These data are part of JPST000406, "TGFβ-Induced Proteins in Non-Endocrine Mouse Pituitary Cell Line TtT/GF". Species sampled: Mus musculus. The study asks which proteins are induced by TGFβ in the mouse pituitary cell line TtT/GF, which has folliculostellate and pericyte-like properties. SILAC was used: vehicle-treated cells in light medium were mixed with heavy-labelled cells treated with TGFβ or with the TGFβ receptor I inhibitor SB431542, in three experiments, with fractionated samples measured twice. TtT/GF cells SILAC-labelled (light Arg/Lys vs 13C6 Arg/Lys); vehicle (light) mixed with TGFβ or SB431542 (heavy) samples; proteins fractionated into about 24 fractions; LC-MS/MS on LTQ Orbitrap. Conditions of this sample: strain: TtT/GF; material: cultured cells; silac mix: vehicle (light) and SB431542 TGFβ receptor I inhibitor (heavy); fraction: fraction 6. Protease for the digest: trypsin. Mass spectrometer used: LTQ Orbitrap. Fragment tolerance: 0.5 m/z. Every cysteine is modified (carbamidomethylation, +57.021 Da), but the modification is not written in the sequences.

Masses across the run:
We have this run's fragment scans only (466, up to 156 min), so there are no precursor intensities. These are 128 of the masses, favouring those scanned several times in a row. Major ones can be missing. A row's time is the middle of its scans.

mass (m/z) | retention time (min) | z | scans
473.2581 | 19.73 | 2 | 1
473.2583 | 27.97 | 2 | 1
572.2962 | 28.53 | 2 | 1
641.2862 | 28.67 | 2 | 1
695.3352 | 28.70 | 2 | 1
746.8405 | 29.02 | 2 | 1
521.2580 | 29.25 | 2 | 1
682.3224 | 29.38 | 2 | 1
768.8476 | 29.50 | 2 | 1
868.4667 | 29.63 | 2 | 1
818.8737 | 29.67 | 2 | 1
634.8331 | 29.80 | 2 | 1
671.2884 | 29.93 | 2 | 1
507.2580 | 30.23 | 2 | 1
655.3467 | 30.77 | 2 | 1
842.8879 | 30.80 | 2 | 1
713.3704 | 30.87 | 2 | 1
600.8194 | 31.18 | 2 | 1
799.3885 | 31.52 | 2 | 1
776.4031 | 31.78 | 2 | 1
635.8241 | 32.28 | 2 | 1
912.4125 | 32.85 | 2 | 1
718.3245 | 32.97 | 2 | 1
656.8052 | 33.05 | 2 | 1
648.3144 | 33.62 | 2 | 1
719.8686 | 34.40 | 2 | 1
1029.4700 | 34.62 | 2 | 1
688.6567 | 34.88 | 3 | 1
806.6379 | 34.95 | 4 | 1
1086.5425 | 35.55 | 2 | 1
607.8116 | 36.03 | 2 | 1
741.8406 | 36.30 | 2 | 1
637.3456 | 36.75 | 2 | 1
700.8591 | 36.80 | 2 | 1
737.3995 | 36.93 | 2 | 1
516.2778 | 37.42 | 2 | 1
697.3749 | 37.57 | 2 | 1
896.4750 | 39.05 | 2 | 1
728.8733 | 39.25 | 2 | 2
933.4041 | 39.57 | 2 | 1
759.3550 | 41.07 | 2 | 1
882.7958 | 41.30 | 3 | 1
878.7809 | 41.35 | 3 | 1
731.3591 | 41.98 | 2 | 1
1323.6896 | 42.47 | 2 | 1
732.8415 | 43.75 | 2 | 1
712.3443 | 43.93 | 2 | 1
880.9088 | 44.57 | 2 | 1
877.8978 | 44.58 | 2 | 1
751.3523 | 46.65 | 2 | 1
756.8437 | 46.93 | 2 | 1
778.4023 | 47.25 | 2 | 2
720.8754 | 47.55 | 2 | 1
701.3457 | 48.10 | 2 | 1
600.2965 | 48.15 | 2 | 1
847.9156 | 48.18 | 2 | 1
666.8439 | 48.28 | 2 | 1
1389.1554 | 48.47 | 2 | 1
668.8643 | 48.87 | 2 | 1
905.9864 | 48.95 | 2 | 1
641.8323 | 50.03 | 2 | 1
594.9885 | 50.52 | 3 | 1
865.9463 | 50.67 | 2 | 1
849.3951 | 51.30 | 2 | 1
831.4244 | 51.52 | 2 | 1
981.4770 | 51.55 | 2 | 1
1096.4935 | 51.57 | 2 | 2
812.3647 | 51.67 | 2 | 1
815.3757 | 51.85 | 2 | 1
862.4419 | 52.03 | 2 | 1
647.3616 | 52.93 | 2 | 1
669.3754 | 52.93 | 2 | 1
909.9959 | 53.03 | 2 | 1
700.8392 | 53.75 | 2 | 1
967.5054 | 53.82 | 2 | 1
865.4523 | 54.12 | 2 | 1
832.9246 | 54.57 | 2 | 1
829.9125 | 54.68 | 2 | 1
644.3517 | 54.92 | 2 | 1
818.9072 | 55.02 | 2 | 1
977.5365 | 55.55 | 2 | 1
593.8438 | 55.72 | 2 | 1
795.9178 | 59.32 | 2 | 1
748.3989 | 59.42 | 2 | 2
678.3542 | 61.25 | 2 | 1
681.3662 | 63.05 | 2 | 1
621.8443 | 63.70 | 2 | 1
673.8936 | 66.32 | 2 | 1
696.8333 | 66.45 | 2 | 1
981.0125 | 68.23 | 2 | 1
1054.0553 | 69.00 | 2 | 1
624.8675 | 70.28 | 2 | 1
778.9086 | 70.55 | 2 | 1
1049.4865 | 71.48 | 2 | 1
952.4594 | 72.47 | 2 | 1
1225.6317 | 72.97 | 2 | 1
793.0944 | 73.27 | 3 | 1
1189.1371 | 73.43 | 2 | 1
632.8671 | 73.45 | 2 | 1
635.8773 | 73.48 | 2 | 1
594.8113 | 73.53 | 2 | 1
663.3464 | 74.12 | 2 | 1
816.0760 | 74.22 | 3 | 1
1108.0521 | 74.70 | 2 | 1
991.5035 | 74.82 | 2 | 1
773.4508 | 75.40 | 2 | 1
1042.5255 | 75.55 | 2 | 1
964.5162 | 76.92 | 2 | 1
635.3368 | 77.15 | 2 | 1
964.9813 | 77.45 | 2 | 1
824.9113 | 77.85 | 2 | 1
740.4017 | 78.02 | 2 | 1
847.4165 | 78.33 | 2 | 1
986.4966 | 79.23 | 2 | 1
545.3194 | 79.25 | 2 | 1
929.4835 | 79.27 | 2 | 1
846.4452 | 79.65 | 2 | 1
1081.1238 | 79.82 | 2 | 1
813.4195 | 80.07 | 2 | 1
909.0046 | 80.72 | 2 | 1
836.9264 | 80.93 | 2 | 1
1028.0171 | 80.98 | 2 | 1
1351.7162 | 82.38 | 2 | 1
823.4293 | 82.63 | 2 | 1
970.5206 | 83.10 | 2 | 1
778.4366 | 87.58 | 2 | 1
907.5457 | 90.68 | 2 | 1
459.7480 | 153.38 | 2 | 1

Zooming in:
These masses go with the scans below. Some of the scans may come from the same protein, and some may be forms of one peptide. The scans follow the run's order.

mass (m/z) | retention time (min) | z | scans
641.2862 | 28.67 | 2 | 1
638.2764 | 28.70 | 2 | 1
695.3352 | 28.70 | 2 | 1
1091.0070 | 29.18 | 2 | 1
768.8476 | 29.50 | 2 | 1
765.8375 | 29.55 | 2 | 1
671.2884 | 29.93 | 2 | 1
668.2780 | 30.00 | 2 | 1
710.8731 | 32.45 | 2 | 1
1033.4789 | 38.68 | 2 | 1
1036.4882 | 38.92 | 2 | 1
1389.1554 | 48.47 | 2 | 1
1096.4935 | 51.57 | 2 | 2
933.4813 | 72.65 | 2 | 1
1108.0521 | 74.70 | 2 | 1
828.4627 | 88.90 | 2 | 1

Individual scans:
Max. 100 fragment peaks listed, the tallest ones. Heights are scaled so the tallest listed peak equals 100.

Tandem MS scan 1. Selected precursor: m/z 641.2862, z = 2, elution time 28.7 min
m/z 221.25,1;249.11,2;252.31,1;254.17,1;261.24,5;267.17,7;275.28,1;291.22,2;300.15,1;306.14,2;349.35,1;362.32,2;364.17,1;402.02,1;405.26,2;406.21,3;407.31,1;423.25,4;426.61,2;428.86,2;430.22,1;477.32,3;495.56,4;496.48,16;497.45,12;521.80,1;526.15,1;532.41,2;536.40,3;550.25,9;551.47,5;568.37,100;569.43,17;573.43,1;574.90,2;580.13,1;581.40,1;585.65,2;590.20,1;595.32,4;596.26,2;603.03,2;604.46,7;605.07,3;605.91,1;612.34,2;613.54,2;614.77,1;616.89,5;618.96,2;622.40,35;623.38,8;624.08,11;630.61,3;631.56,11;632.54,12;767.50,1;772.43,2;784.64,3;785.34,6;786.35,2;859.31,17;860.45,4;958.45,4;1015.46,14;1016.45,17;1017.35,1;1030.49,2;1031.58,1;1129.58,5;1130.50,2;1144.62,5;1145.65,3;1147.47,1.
Likeliest peptide: HEGVSCDACLK[Label:13C(6)] (99%)
Annotated peaks:
ion	m/z
y7+	859.31
y8+	958.45
y9+	1015.46
y10+	1144.62
b2+	267.17
b4+	423.25
b7+	785.34
b9+	1016.45
b10+	1129.58
y5-NH3+	595.32
prec-H2O++	632.54
b7+ 13C	786.35
y7+ 13C	860.45
b9+ 13C	1017.35
b10+ 13C	1130.50
y10+ 13C	1145.65

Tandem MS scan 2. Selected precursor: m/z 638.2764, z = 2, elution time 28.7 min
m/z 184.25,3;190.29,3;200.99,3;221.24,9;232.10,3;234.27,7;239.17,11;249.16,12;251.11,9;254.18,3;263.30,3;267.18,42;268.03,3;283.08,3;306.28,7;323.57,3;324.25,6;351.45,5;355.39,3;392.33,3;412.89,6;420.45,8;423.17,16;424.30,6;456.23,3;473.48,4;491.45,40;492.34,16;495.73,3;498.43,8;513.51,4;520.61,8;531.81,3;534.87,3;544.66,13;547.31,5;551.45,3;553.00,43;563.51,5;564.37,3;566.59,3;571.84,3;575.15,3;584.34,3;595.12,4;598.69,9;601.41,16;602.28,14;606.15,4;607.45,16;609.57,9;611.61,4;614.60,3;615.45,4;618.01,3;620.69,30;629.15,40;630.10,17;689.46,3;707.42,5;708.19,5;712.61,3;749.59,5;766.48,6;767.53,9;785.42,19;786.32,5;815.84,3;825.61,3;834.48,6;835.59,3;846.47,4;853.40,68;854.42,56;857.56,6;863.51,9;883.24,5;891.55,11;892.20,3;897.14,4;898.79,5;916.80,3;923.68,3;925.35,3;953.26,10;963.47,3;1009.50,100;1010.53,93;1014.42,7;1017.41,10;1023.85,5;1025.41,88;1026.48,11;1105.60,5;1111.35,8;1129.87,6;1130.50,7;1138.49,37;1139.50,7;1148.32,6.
Relative to scan 1, this peptide measures about 6.02 Da lighter. The peaks in common include that scan's b2+, b4+ and b7+. Shifted by that mass: that scan's y7+ to 853.40, y9+ to 1009.50, y10+ to 1138.49.
Likeliest peptide: HEGVSCDACLK (99%)
Annotated peaks:
ion	m/z
y4+	491.45
y7+	853.40
y9+	1009.50
y10+	1138.49
b2+	267.18
b3+	324.25
b4+	423.17
b7+	785.42
b2-H2O+	249.16
a2+	239.17
prec-H2O++	629.15
b4+ 13C	424.30
y4+ 13C	492.34
b7+ 13C	786.32
y10+ 13C	1139.50

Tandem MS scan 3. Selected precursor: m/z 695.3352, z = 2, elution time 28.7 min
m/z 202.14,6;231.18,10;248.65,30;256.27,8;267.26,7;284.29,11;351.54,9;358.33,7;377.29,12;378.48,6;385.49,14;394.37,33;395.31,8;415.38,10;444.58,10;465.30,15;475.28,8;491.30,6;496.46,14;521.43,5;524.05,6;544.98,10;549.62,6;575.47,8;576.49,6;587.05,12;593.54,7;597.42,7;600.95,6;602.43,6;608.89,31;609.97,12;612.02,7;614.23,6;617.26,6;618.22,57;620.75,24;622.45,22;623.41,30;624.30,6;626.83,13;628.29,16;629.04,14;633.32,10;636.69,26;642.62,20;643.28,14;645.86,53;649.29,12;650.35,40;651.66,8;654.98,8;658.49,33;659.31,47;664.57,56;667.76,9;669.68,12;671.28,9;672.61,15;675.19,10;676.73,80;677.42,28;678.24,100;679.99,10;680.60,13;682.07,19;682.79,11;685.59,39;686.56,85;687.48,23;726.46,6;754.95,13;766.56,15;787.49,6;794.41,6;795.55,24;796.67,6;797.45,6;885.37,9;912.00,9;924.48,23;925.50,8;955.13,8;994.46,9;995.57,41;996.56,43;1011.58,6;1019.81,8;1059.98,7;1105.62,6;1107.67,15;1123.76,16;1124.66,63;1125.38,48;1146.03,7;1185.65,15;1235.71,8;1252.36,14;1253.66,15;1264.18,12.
Likeliest peptide: HQEAEMAQNAVR[Label:13C(6)] (99%)
Annotated peaks:
ion	m/z
y4+	465.30
y5+	593.54
y6+	664.57
y7+	795.55
y8+	924.48
y9+	995.57
y10+	1124.66
b6+	726.46
b7+	797.45
y5-H2O+	575.47
y11-NH3+	1235.71
b3-H2O+	377.29
a9+	1011.58
prec-H2O++	686.56
y7+ 13C	796.67

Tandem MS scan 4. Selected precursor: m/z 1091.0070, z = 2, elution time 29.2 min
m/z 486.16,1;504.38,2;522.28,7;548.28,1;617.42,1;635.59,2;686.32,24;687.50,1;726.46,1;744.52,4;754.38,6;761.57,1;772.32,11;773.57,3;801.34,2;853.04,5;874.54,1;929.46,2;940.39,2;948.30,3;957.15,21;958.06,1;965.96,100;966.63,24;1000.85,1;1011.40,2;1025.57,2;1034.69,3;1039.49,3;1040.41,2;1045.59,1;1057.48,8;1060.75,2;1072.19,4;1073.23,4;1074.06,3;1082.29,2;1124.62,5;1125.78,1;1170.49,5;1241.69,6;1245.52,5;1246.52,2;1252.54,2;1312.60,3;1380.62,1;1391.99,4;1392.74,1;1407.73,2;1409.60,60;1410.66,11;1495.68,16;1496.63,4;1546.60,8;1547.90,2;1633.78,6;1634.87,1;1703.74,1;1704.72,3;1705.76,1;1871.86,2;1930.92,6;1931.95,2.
Likeliest peptide: IHPEASHPAAIQQDSCEER[Label:13C(6)] (99%)
Annotated peaks:
ion	m/z
y5+	686.32
y6+	801.34
y7+	929.46
y8+	1057.48
y9+	1170.49
y10+	1241.69
y11+	1312.60
y12+	1409.60
y13+	1546.60
y14+	1633.78
y15+	1704.72
y15++	853.04
y17+	1930.92
y17++	965.96
y18++	1034.69
b5+	548.28
b7+	772.32
b10+	1011.40
b11+	1124.62
b14+	1495.68
b17+	1871.86
y8-H2O+	1039.49
y17-H2O++	957.15
b7-H2O+	754.38
a7+	744.52
y5+ 13C	687.50
b11+ 13C	1125.78
y12+ 13C	1410.66
b14+ 13C	1496.63
y14+ 13C	1634.87
y15+ 13C	1705.76
y17+ 13C	1931.95

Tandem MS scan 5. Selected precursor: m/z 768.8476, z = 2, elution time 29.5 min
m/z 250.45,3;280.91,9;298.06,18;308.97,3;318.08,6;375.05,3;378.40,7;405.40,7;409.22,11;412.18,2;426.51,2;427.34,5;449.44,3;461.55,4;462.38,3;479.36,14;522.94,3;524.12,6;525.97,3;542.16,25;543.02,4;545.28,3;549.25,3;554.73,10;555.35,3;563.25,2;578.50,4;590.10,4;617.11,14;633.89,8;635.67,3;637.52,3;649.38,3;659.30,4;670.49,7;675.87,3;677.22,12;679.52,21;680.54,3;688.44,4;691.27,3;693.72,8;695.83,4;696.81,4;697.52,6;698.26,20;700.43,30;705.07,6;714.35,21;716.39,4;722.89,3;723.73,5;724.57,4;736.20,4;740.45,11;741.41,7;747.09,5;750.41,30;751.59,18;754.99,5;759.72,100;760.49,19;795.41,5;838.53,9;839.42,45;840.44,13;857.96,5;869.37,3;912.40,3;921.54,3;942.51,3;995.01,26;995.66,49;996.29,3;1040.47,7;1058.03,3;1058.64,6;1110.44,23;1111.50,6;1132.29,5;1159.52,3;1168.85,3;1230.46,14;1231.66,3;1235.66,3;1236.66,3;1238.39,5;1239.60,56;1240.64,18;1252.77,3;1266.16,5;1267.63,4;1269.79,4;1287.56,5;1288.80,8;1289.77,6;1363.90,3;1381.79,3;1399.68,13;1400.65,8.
Likeliest peptide: HCEDGVCTVTAGPK[Label:13C(6)] (99%)
Annotated peaks:
ion	m/z
y5+	479.36
y6+	578.50
y7+	679.52
y8+	839.42
y10+	995.66
y11+	1110.44
y12+	1239.60
y13+	1399.68
y13++	700.43
b2+	298.06
b4+	542.16
b6+	698.26
b10+	1159.52
b11+	1230.46
b12+	1287.56
y9-NH3+	921.54
b3-H2O+	409.22
b4-H2O+	524.12
b9-H2O+	1040.47
prec-H2O++	759.72
b4+ 13C	543.02
y7+ 13C	680.54
y8+ 13C	840.44
y11+ 13C	1111.50
y12+ 13C	1240.64
y13+ 13C	1400.65

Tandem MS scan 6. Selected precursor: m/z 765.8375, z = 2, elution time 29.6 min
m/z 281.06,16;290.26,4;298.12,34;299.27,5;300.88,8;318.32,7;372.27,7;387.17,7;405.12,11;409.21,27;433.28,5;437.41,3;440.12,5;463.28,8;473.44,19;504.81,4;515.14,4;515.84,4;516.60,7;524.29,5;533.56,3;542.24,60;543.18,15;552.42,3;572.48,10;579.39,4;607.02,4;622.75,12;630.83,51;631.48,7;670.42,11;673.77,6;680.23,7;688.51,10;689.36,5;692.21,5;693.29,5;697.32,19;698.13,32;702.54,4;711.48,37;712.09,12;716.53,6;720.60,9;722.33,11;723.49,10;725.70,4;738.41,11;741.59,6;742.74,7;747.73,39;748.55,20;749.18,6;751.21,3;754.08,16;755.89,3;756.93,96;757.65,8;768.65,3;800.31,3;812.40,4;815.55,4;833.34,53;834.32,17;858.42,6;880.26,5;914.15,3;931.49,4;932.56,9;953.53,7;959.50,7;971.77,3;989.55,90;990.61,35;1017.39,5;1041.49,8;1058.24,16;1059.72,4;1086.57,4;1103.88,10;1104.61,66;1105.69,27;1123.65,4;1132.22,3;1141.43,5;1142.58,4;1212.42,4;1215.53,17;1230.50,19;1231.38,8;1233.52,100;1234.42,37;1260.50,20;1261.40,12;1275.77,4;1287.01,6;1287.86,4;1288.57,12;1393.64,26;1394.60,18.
Compared with scan 5, this peptide measures about 6.02 Da lighter. Shared peaks include scan 5's b2+, b4+ and b11+. Moved by the same mass: scan 5's y5+ to 473.44, y6+ to 572.48, y8+ to 833.34, y10+ to 989.55, y11+ to 1104.61.
Likeliest peptide: HCEDGVCTVTAGPK (99%)
Annotated peaks:
ion	m/z
y4+	372.27
y5+	473.44
y6+	572.48
y8+	833.34
y9+	932.56
y10+	989.55
y11+	1104.61
y12+	1233.52
y13+	1393.64
y13++	697.32
b2+	298.12
b4+	542.24
b7+	858.42
b8+	959.50
b11+	1230.50
y11-H2O+	1086.57
y12-H2O+	1215.53
y13-H2O++	688.51
b2-NH3+	281.06
b3-H2O+	409.21
b4-H2O+	524.29
b6-H2O+	680.23
b10-H2O+	1141.43
b11-H2O+	1212.42
prec-H2O++	756.93
b4+ 13C	543.18
y8+ 13C	834.32
y10+ 13C	990.61
y11+ 13C	1105.69
b10-H2O+ 13C	1142.58
b11+ 13C	1231.38
y12+ 13C	1234.42
y13+ 13C	1394.60

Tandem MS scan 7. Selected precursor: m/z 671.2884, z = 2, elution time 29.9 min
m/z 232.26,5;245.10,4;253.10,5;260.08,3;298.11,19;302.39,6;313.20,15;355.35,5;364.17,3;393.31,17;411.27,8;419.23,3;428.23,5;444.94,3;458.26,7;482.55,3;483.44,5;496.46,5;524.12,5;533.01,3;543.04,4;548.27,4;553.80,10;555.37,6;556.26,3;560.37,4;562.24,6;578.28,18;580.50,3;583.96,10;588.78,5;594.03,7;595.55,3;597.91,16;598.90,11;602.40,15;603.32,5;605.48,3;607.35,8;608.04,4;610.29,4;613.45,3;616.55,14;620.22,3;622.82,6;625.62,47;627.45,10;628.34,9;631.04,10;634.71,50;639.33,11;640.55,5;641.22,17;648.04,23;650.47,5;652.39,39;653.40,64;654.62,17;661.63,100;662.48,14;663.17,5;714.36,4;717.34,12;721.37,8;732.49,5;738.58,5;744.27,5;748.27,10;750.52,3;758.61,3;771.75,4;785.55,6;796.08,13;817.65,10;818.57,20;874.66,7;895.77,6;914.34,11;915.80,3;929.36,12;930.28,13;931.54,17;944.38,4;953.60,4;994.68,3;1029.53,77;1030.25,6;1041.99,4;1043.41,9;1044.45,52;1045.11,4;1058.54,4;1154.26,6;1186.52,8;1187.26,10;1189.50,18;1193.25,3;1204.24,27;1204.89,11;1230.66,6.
Likeliest peptide: HCLLTCEDCK[Label:13C(6)] (99%)
Annotated peaks:
ion	m/z
y2+	313.20
y3+	428.23
y5+	717.34
y6+	818.57
y7+	931.54
y8+	1044.45
b2+	298.11
b3+	411.27
b5+	625.62
b6+	785.55
b8+	1029.53
b9+	1189.50
y9-H2O+	1186.52
b5-H2O+	607.35
a4+	496.46
b3-H2O+ or b6++	393.31
b7+ or y7-NH3+	914.34

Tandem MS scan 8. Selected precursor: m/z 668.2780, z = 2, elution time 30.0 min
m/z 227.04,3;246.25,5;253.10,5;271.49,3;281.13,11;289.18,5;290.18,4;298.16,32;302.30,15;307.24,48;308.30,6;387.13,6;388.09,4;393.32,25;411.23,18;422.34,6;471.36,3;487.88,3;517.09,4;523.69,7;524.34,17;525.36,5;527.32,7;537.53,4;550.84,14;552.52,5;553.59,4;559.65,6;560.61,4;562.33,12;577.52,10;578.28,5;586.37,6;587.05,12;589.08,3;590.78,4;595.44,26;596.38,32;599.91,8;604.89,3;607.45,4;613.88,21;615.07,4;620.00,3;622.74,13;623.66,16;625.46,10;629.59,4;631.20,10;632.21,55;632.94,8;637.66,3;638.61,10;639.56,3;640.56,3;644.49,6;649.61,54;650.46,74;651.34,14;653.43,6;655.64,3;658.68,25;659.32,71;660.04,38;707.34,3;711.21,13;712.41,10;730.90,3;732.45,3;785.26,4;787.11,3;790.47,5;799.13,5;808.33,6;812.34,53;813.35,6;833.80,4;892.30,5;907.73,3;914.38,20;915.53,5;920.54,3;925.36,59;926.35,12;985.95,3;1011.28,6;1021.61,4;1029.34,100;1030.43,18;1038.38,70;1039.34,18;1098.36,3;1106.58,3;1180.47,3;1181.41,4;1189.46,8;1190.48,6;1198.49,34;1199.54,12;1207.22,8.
Relative to scan 7, this peptide measures about 6.02 Da lighter. Recurring here: that scan's b2+, b3+, b5+, b8+ and b9+. Moved by the same mass: that scan's y2+ to 307.24, y3+ to 422.34, y5+ to 711.21, y6+ to 812.34, y7+ to 925.36.
Likeliest peptide: HCLLTCEDCK (99%)
Annotated peaks:
ion	m/z
y2+	307.24
y3+	422.34
y5+	711.21
y6+	812.34
y7+	925.36
y8+	1038.38
y9+	1198.49
y9++	599.91
b2+	298.16
b3+	411.23
b4+	524.34
b5+	625.46
b7+	914.38
b8+	1029.34
b9+	1189.46
b9++	595.44
y2-H2O+	289.18
y9-H2O+	1180.47
b2-NH3+	281.13
b6++ or b3-H2O+	393.32
prec-H2O++	659.32
b4+ 13C	525.36
y6+ 13C	813.35
b7+ 13C	915.53
y7+ 13C	926.35
b8+ 13C	1030.43
y8+ 13C	1039.34
b9+ 13C	1190.48
y9+ 13C	1199.54

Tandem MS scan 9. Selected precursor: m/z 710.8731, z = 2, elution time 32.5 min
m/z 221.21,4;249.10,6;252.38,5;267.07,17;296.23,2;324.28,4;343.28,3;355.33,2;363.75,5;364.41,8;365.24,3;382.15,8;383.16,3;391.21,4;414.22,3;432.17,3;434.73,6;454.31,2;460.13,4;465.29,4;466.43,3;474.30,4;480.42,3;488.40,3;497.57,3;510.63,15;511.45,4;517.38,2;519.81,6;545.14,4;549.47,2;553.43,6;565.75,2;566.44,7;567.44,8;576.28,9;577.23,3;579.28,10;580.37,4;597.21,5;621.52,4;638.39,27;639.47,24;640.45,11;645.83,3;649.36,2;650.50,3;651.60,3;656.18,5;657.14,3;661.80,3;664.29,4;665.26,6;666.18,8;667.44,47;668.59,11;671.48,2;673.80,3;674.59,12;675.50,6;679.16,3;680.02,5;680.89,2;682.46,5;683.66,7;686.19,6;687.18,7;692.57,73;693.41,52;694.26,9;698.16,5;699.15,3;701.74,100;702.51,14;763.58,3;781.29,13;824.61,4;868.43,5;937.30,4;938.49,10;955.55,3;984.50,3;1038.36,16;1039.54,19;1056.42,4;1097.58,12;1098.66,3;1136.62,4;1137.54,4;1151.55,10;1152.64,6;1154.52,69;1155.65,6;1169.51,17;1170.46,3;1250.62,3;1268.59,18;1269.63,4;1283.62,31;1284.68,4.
Likeliest peptide: HEDTNLASSTIVK[Label:13C(6)] (99%)
Annotated peaks:
ion	m/z
y3+	365.24
y5+	553.43
y9+	938.49
y10+	1039.54
y11+	1154.52
y12+	1283.62
b2+	267.07
b3+	382.15
b5+	597.21
b7+	781.29
b8+	868.43
b10+	1056.42
b11+	1169.51
b12+	1268.59
y11-H2O+	1136.62
y11-NH3+	1137.54
b2-H2O+	249.10
b5-H2O+	579.28
b9-H2O+	937.30
b10-H2O+	1038.36
b11-H2O+	1151.55
b12-H2O+	1250.62
prec-H2O++	701.74
b3+ 13C	383.16
b5-H2O+ 13C	580.37
b11-H2O+ 13C	1152.64
y11+ 13C	1155.65
b11+ 13C	1170.46
b12+ 13C	1269.63
y12+ 13C	1284.68

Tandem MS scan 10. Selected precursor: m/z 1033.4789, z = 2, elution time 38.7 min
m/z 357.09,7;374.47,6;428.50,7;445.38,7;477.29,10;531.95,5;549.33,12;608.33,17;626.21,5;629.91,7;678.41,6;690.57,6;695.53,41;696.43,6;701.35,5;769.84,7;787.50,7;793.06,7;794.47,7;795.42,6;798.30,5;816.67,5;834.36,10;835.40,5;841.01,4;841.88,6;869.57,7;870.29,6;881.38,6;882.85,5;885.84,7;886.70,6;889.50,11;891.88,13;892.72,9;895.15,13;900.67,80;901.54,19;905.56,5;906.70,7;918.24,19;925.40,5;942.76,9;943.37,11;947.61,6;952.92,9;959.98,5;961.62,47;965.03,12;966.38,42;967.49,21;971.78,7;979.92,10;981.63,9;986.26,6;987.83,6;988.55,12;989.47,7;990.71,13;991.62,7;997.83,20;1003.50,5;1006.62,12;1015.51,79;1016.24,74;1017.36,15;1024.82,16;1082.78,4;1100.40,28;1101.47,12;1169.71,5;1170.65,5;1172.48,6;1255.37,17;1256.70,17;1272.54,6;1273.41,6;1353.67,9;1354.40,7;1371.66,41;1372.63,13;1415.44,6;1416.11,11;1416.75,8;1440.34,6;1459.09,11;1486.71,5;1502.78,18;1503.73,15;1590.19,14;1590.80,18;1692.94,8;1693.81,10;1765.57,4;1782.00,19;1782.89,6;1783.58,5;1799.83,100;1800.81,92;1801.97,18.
Likeliest peptide: HEPLSSCSSDATVSYANLK (99%)
Annotated peaks:
ion	m/z
y4+	445.38
y5+	608.33
y6+	695.53
y7+	794.47
y9+	966.38
y12+	1255.37
y14+	1502.78
y17+	1799.83
y17++	900.67
y18++	965.03
b4+	477.29
b10+	1100.40
b12+	1272.54
b13+	1371.66
y6-NH3+	678.41
b13-H2O+	1353.67
a8+	870.29
y6+ 13C	696.43
y9+ 13C	967.49
b10+ 13C	1101.47
b13+ 13C	1372.63
y14+ 13C	1503.73
y17+ 13C	1800.81

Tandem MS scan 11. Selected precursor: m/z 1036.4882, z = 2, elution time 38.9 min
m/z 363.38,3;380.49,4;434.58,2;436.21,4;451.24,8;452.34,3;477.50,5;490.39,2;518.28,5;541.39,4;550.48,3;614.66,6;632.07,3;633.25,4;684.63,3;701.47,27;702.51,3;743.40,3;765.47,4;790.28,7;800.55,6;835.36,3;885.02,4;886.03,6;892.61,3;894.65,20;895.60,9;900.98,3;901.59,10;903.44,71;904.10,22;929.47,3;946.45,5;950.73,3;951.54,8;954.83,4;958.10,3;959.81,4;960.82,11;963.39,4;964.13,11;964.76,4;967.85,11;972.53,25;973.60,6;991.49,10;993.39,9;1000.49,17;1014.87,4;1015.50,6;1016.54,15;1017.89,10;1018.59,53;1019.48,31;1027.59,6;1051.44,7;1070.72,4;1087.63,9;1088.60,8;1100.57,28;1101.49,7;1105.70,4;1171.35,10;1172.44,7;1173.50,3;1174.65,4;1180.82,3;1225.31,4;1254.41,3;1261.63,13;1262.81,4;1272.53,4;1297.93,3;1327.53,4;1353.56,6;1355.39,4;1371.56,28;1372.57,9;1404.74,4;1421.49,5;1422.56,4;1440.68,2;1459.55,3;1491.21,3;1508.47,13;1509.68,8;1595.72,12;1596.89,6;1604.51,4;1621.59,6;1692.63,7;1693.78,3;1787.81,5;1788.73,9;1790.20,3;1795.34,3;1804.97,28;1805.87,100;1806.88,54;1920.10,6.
Against scan 10, the neutral mass is about 6.02 Da heavier. Recurring here: that scan's b10+, b12+ and b13+. Shifted by that mass: scan 10's y4+ to 451.24, y6+ to 701.47, y7+ to 800.55, y9+ to 972.53, y12+ to 1261.63.
Likeliest peptide: HEPLSSCSSDATVSYANLK[Label:13C(6)] (99%)
Annotated peaks:
ion	m/z
y4+	451.24
y6+	701.47
y7+	800.55
y8+	901.59
y9+	972.53
y10+	1087.63
y11+	1174.65
y12+	1261.63
y14+	1508.47
y15+	1595.72
y17+	1805.87
y17++	903.44
y18++	967.85
b10+	1100.57
b11+	1171.35
b12+	1272.53
b13+	1371.56
b15+	1621.59
b16+	1692.63
b18++	960.82
y17-H2O+	1787.81
y17-H2O++	894.65
b6-H2O+	633.25
b12-H2O+	1254.41
b13-H2O+	1353.56
b14-H2O+	1440.68
b17-H2O+	1788.73
prec-H2O++	1027.59
y4+ 13C	452.34
y6+ 13C	702.51
y9+ 13C	973.60
y10+ 13C	1088.60
b10+ 13C	1101.49
b11+ 13C	1172.44
y12+ 13C	1262.81
b13+ 13C	1372.57
y15+ 13C	1596.89
b16+ 13C	1693.78
y17+ 13C	1806.88

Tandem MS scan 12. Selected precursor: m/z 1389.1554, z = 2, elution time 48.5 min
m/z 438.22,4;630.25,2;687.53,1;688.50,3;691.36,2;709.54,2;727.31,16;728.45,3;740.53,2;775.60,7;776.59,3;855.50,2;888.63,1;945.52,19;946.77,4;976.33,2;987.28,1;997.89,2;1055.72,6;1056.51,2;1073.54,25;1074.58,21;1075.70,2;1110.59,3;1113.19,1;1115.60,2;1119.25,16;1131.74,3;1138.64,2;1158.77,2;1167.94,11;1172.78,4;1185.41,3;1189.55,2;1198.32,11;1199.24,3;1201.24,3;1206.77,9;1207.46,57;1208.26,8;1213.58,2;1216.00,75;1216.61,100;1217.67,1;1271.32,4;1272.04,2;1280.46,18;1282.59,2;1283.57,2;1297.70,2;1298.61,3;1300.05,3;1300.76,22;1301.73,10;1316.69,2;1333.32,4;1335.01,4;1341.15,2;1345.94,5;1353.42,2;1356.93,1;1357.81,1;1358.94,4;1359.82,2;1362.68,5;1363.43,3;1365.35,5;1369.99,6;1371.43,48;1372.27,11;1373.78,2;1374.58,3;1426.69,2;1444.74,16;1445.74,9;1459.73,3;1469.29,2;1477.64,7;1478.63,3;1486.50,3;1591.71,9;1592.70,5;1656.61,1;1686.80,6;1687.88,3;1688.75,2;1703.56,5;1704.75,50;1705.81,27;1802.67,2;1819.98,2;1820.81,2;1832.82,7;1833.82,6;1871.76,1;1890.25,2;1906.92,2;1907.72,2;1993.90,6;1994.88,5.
Likeliest peptide: SMKPPGGESSDLFGSPEEGISSSKPNR (99%)
Annotated peaks:
ion	m/z
y6+	688.50
y7+	775.60
y9+	945.52
y12+	1300.76
y14+	1444.74
y15+	1591.71
y16+	1704.75
y18+	1906.92
y19+	1993.90
y22++	1119.25
y23++	1167.94
y24++	1216.00
y25++	1280.46
y26++	1345.94
b11+	1073.54
b15+	1477.64
b18+	1832.82
y14-H2O+	1426.69
y24-H2O++	1207.46
b15-H2O+	1459.73
a14+	1362.68
y7+ 13C	776.59
y12+ 13C	1301.73
y14+ 13C	1445.74
b15+ 13C	1478.63
y15+ 13C	1592.70
y16+ 13C	1705.81
b18+ 13C	1833.82
y18+ 13C	1907.72
y19+ 13C	1994.88

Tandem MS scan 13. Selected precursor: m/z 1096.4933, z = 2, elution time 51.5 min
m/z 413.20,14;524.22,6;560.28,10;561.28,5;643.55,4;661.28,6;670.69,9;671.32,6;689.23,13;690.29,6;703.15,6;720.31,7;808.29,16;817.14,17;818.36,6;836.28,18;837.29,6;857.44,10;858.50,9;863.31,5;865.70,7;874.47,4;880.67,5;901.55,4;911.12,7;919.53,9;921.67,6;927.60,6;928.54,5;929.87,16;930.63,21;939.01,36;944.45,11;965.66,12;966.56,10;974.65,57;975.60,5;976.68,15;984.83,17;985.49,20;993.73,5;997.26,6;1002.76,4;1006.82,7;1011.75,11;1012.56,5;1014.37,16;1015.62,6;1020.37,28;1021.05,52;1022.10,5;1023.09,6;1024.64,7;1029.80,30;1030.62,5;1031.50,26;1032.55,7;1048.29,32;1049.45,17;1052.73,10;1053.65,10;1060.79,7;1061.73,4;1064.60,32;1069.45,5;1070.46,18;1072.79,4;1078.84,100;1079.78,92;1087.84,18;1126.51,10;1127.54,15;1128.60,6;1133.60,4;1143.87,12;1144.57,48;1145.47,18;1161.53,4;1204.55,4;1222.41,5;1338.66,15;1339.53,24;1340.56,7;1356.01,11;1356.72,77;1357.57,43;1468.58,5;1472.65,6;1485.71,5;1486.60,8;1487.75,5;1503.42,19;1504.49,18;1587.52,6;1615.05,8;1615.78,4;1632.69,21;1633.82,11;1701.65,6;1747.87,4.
Likeliest peptide: FPAEDEFPDLSSHNNHMAK[Label:13C(6)] (99%)
Annotated peaks:
ion	m/z
y6+	720.31
y7+	857.44
y8+	944.45
y9+	1031.50
y10+	1144.57
y12+	1356.72
y13+	1503.42
y14+	1632.69
y14++	817.14
y15+	1747.87
y15++	874.47
y16++	939.01
y17++	974.65
y18++	1023.09
b5+	560.28
b6+	689.23
b7+	836.28
b9+	1048.29
b10+	1161.53
b13+	1472.65
b16++	919.53
b17++	984.83
y10-H2O+	1126.51
y10-NH3+	1127.54
y12-H2O+	1338.66
y12-NH3+	1339.53
y13-H2O+	1485.71
y13-NH3+	1486.60
y14-NH3+	1615.78
b6-H2O+	671.32
a6+	661.28
a7+	808.29
a9+ or b18++	1020.37
b5+ 13C	561.28
b6+ 13C	690.29
b7+ 13C	837.29
y9+ 13C	1032.55
b9+ 13C	1049.45
y10-NH3+ 13C	1128.60
y10+ 13C	1145.47
y12-NH3+ 13C	1340.56
y12+ 13C	1357.57
y13-NH3+ 13C	1487.75
y13+ 13C	1504.49
y14+ 13C	1633.82

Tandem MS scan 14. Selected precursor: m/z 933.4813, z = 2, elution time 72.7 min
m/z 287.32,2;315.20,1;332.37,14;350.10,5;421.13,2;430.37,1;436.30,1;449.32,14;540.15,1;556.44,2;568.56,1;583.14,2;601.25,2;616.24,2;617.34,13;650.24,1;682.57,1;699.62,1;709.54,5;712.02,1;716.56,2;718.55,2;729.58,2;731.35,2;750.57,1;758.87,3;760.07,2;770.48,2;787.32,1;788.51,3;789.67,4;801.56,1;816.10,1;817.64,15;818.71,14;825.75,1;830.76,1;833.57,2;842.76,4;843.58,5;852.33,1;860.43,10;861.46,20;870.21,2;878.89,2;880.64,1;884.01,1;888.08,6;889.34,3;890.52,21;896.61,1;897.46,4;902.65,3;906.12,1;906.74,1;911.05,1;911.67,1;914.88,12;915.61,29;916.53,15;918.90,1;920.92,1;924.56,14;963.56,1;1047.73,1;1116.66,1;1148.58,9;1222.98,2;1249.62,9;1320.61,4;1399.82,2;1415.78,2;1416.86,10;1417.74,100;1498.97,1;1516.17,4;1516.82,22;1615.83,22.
Likeliest peptide: HLVVPGDTITTDTGFMR[Label:13C(6)] (99%)
Annotated peaks:
ion	m/z
y5+	617.34
y7+	833.57
y10+	1148.58
y12+	1320.61
y13+	1417.74
y13++	709.54
y14+	1516.82
y14++	758.87
y15+	1615.83
b3+	350.10
b4+	449.32
b12+	1249.62
b16++	843.58
b3-H2O+	332.37
prec-H2O++	924.56

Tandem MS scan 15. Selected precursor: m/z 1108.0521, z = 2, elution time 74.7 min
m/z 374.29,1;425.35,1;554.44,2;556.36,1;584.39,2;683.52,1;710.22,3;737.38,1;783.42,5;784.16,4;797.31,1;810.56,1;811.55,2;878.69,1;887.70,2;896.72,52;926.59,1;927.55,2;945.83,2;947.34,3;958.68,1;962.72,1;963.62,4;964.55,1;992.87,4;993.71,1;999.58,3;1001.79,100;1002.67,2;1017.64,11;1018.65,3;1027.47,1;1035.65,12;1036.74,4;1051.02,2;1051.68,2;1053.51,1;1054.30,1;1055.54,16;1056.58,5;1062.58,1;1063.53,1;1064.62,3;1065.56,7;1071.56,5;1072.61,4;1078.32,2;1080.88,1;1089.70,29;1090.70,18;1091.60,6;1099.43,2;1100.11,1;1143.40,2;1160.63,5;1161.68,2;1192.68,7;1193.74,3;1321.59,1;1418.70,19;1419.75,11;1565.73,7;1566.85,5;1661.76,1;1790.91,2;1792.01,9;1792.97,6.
Likeliest peptide: NVPLPEFPEHPFQEEHLR (99%)
Annotated peaks:
ion	m/z
y4+	554.44
y8+	1055.54
y9+	1192.68
y11+	1418.70
y12+	1565.73
y12++	783.42
y14+	1792.01
y14++	896.72
y16++	1001.79
y17++	1051.02
b10+	1160.63
b15+	1790.91
y8+ 13C	1056.58
b10+ 13C	1161.68
y9+ 13C	1193.74
y11+ 13C	1419.75
y12+ 13C	1566.85
y14+ 13C	1792.97

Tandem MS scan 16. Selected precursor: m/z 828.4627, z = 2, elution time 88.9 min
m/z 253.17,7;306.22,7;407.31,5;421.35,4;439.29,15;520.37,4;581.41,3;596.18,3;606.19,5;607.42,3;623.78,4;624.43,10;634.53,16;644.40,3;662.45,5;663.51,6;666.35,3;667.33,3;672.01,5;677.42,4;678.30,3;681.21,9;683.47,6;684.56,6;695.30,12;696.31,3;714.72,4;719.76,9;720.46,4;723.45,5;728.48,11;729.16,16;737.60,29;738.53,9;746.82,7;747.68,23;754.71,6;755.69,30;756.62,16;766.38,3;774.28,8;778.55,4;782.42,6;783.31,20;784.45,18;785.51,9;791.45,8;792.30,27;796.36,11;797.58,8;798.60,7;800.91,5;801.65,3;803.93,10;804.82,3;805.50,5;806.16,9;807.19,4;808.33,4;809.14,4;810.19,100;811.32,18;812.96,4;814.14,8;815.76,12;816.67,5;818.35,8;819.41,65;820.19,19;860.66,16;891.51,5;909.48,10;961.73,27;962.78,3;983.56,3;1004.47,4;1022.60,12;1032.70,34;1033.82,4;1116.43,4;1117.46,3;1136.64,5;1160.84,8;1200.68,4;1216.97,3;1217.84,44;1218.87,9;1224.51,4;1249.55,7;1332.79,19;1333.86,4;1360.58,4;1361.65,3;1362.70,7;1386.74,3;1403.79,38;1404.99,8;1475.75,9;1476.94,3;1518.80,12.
Likeliest peptide: HDADGQATLLNLLLR[Label:13C(6)] (99%)
Annotated peaks:
ion	m/z
y3+	407.31
y4+	520.37
y5+	634.53
y6+	747.68
y7+	860.66
y8+	961.73
y9+	1032.70
y10+	1160.84
y11+	1217.84
y12+	1332.79
y13+	1403.79
y14+	1518.80
b2+	253.17
b4+	439.29
b6+	624.43
b7+	695.30
b8+	796.36
b9+	909.48
b10+	1022.60
b11+	1136.64
b12+	1249.55
b13+	1362.70
b14+	1475.75
b3-H2O+	306.22
b4-H2O+	421.35
b6-H2O+	606.19
b7-H2O+	677.42
b9-H2O+	891.51
b10-H2O+	1004.47
prec-H2O++	819.41
b7+ 13C	696.31
y8+ 13C	962.78
y9+ 13C	1033.82
y11+ 13C	1218.87
y12+ 13C	1333.86
y13+ 13C	1404.99
b14+ 13C	1476.94

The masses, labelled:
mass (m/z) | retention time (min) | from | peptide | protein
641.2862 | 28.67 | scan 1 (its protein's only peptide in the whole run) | HEGVSCDACLK[Label:13C(6)] | Kcmf1 (rests on one peptide)
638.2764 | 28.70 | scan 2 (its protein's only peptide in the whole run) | HEGVSCDACLK | Kcmf1 (rests on one peptide)
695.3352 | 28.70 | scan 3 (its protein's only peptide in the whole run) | HQEAEMAQNAVR[Label:13C(6)] | Ctnnb1 (rests on one peptide)
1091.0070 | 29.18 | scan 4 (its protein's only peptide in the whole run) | IHPEASHPAAIQQDSCEER[Label:13C(6)] | Niban1 (rests on one peptide)
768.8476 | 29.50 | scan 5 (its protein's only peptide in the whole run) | HCEDGVCTVTAGPK[Label:13C(6)] | Nfkb1 (rests on one peptide)
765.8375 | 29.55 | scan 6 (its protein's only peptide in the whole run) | HCEDGVCTVTAGPK | Nfkb1 (rests on one peptide)
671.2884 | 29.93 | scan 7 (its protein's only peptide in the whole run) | HCLLTCEDCK[Label:13C(6)] | Ociad2 (rests on one peptide)
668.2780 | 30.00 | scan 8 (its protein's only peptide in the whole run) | HCLLTCEDCK | Ociad2 (rests on one peptide)
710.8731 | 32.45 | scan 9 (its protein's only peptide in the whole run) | HEDTNLASSTIVK[Label:13C(6)] | Arrb2 (rests on one peptide)
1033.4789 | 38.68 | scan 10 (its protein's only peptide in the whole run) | HEPLSSCSSDATVSYANLK | Ddr2 (rests on one peptide)
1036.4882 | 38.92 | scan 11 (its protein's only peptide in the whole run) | HEPLSSCSSDATVSYANLK[Label:13C(6)] | Ddr2 (rests on one peptide)
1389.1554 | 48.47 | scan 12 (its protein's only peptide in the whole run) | SMKPPGGESSDLFGSPEEGISSSKPNR | Jpt2 (rests on one peptide)
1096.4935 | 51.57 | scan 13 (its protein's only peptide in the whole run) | FPAEDEFPDLSSHNNHMAK[Label:13C(6)] | Ckb (rests on one peptide)
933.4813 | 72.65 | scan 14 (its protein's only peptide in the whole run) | HLVVPGDTITTDTGFMR[Label:13C(6)] | Exosc2 (rests on one peptide)
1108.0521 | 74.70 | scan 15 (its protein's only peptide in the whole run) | NVPLPEFPEHPFQEEHLR | Ide (rests on one peptide)
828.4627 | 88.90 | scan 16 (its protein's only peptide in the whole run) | HDADGQATLLNLLLR[Label:13C(6)] | Psmd3 (rests on one peptide)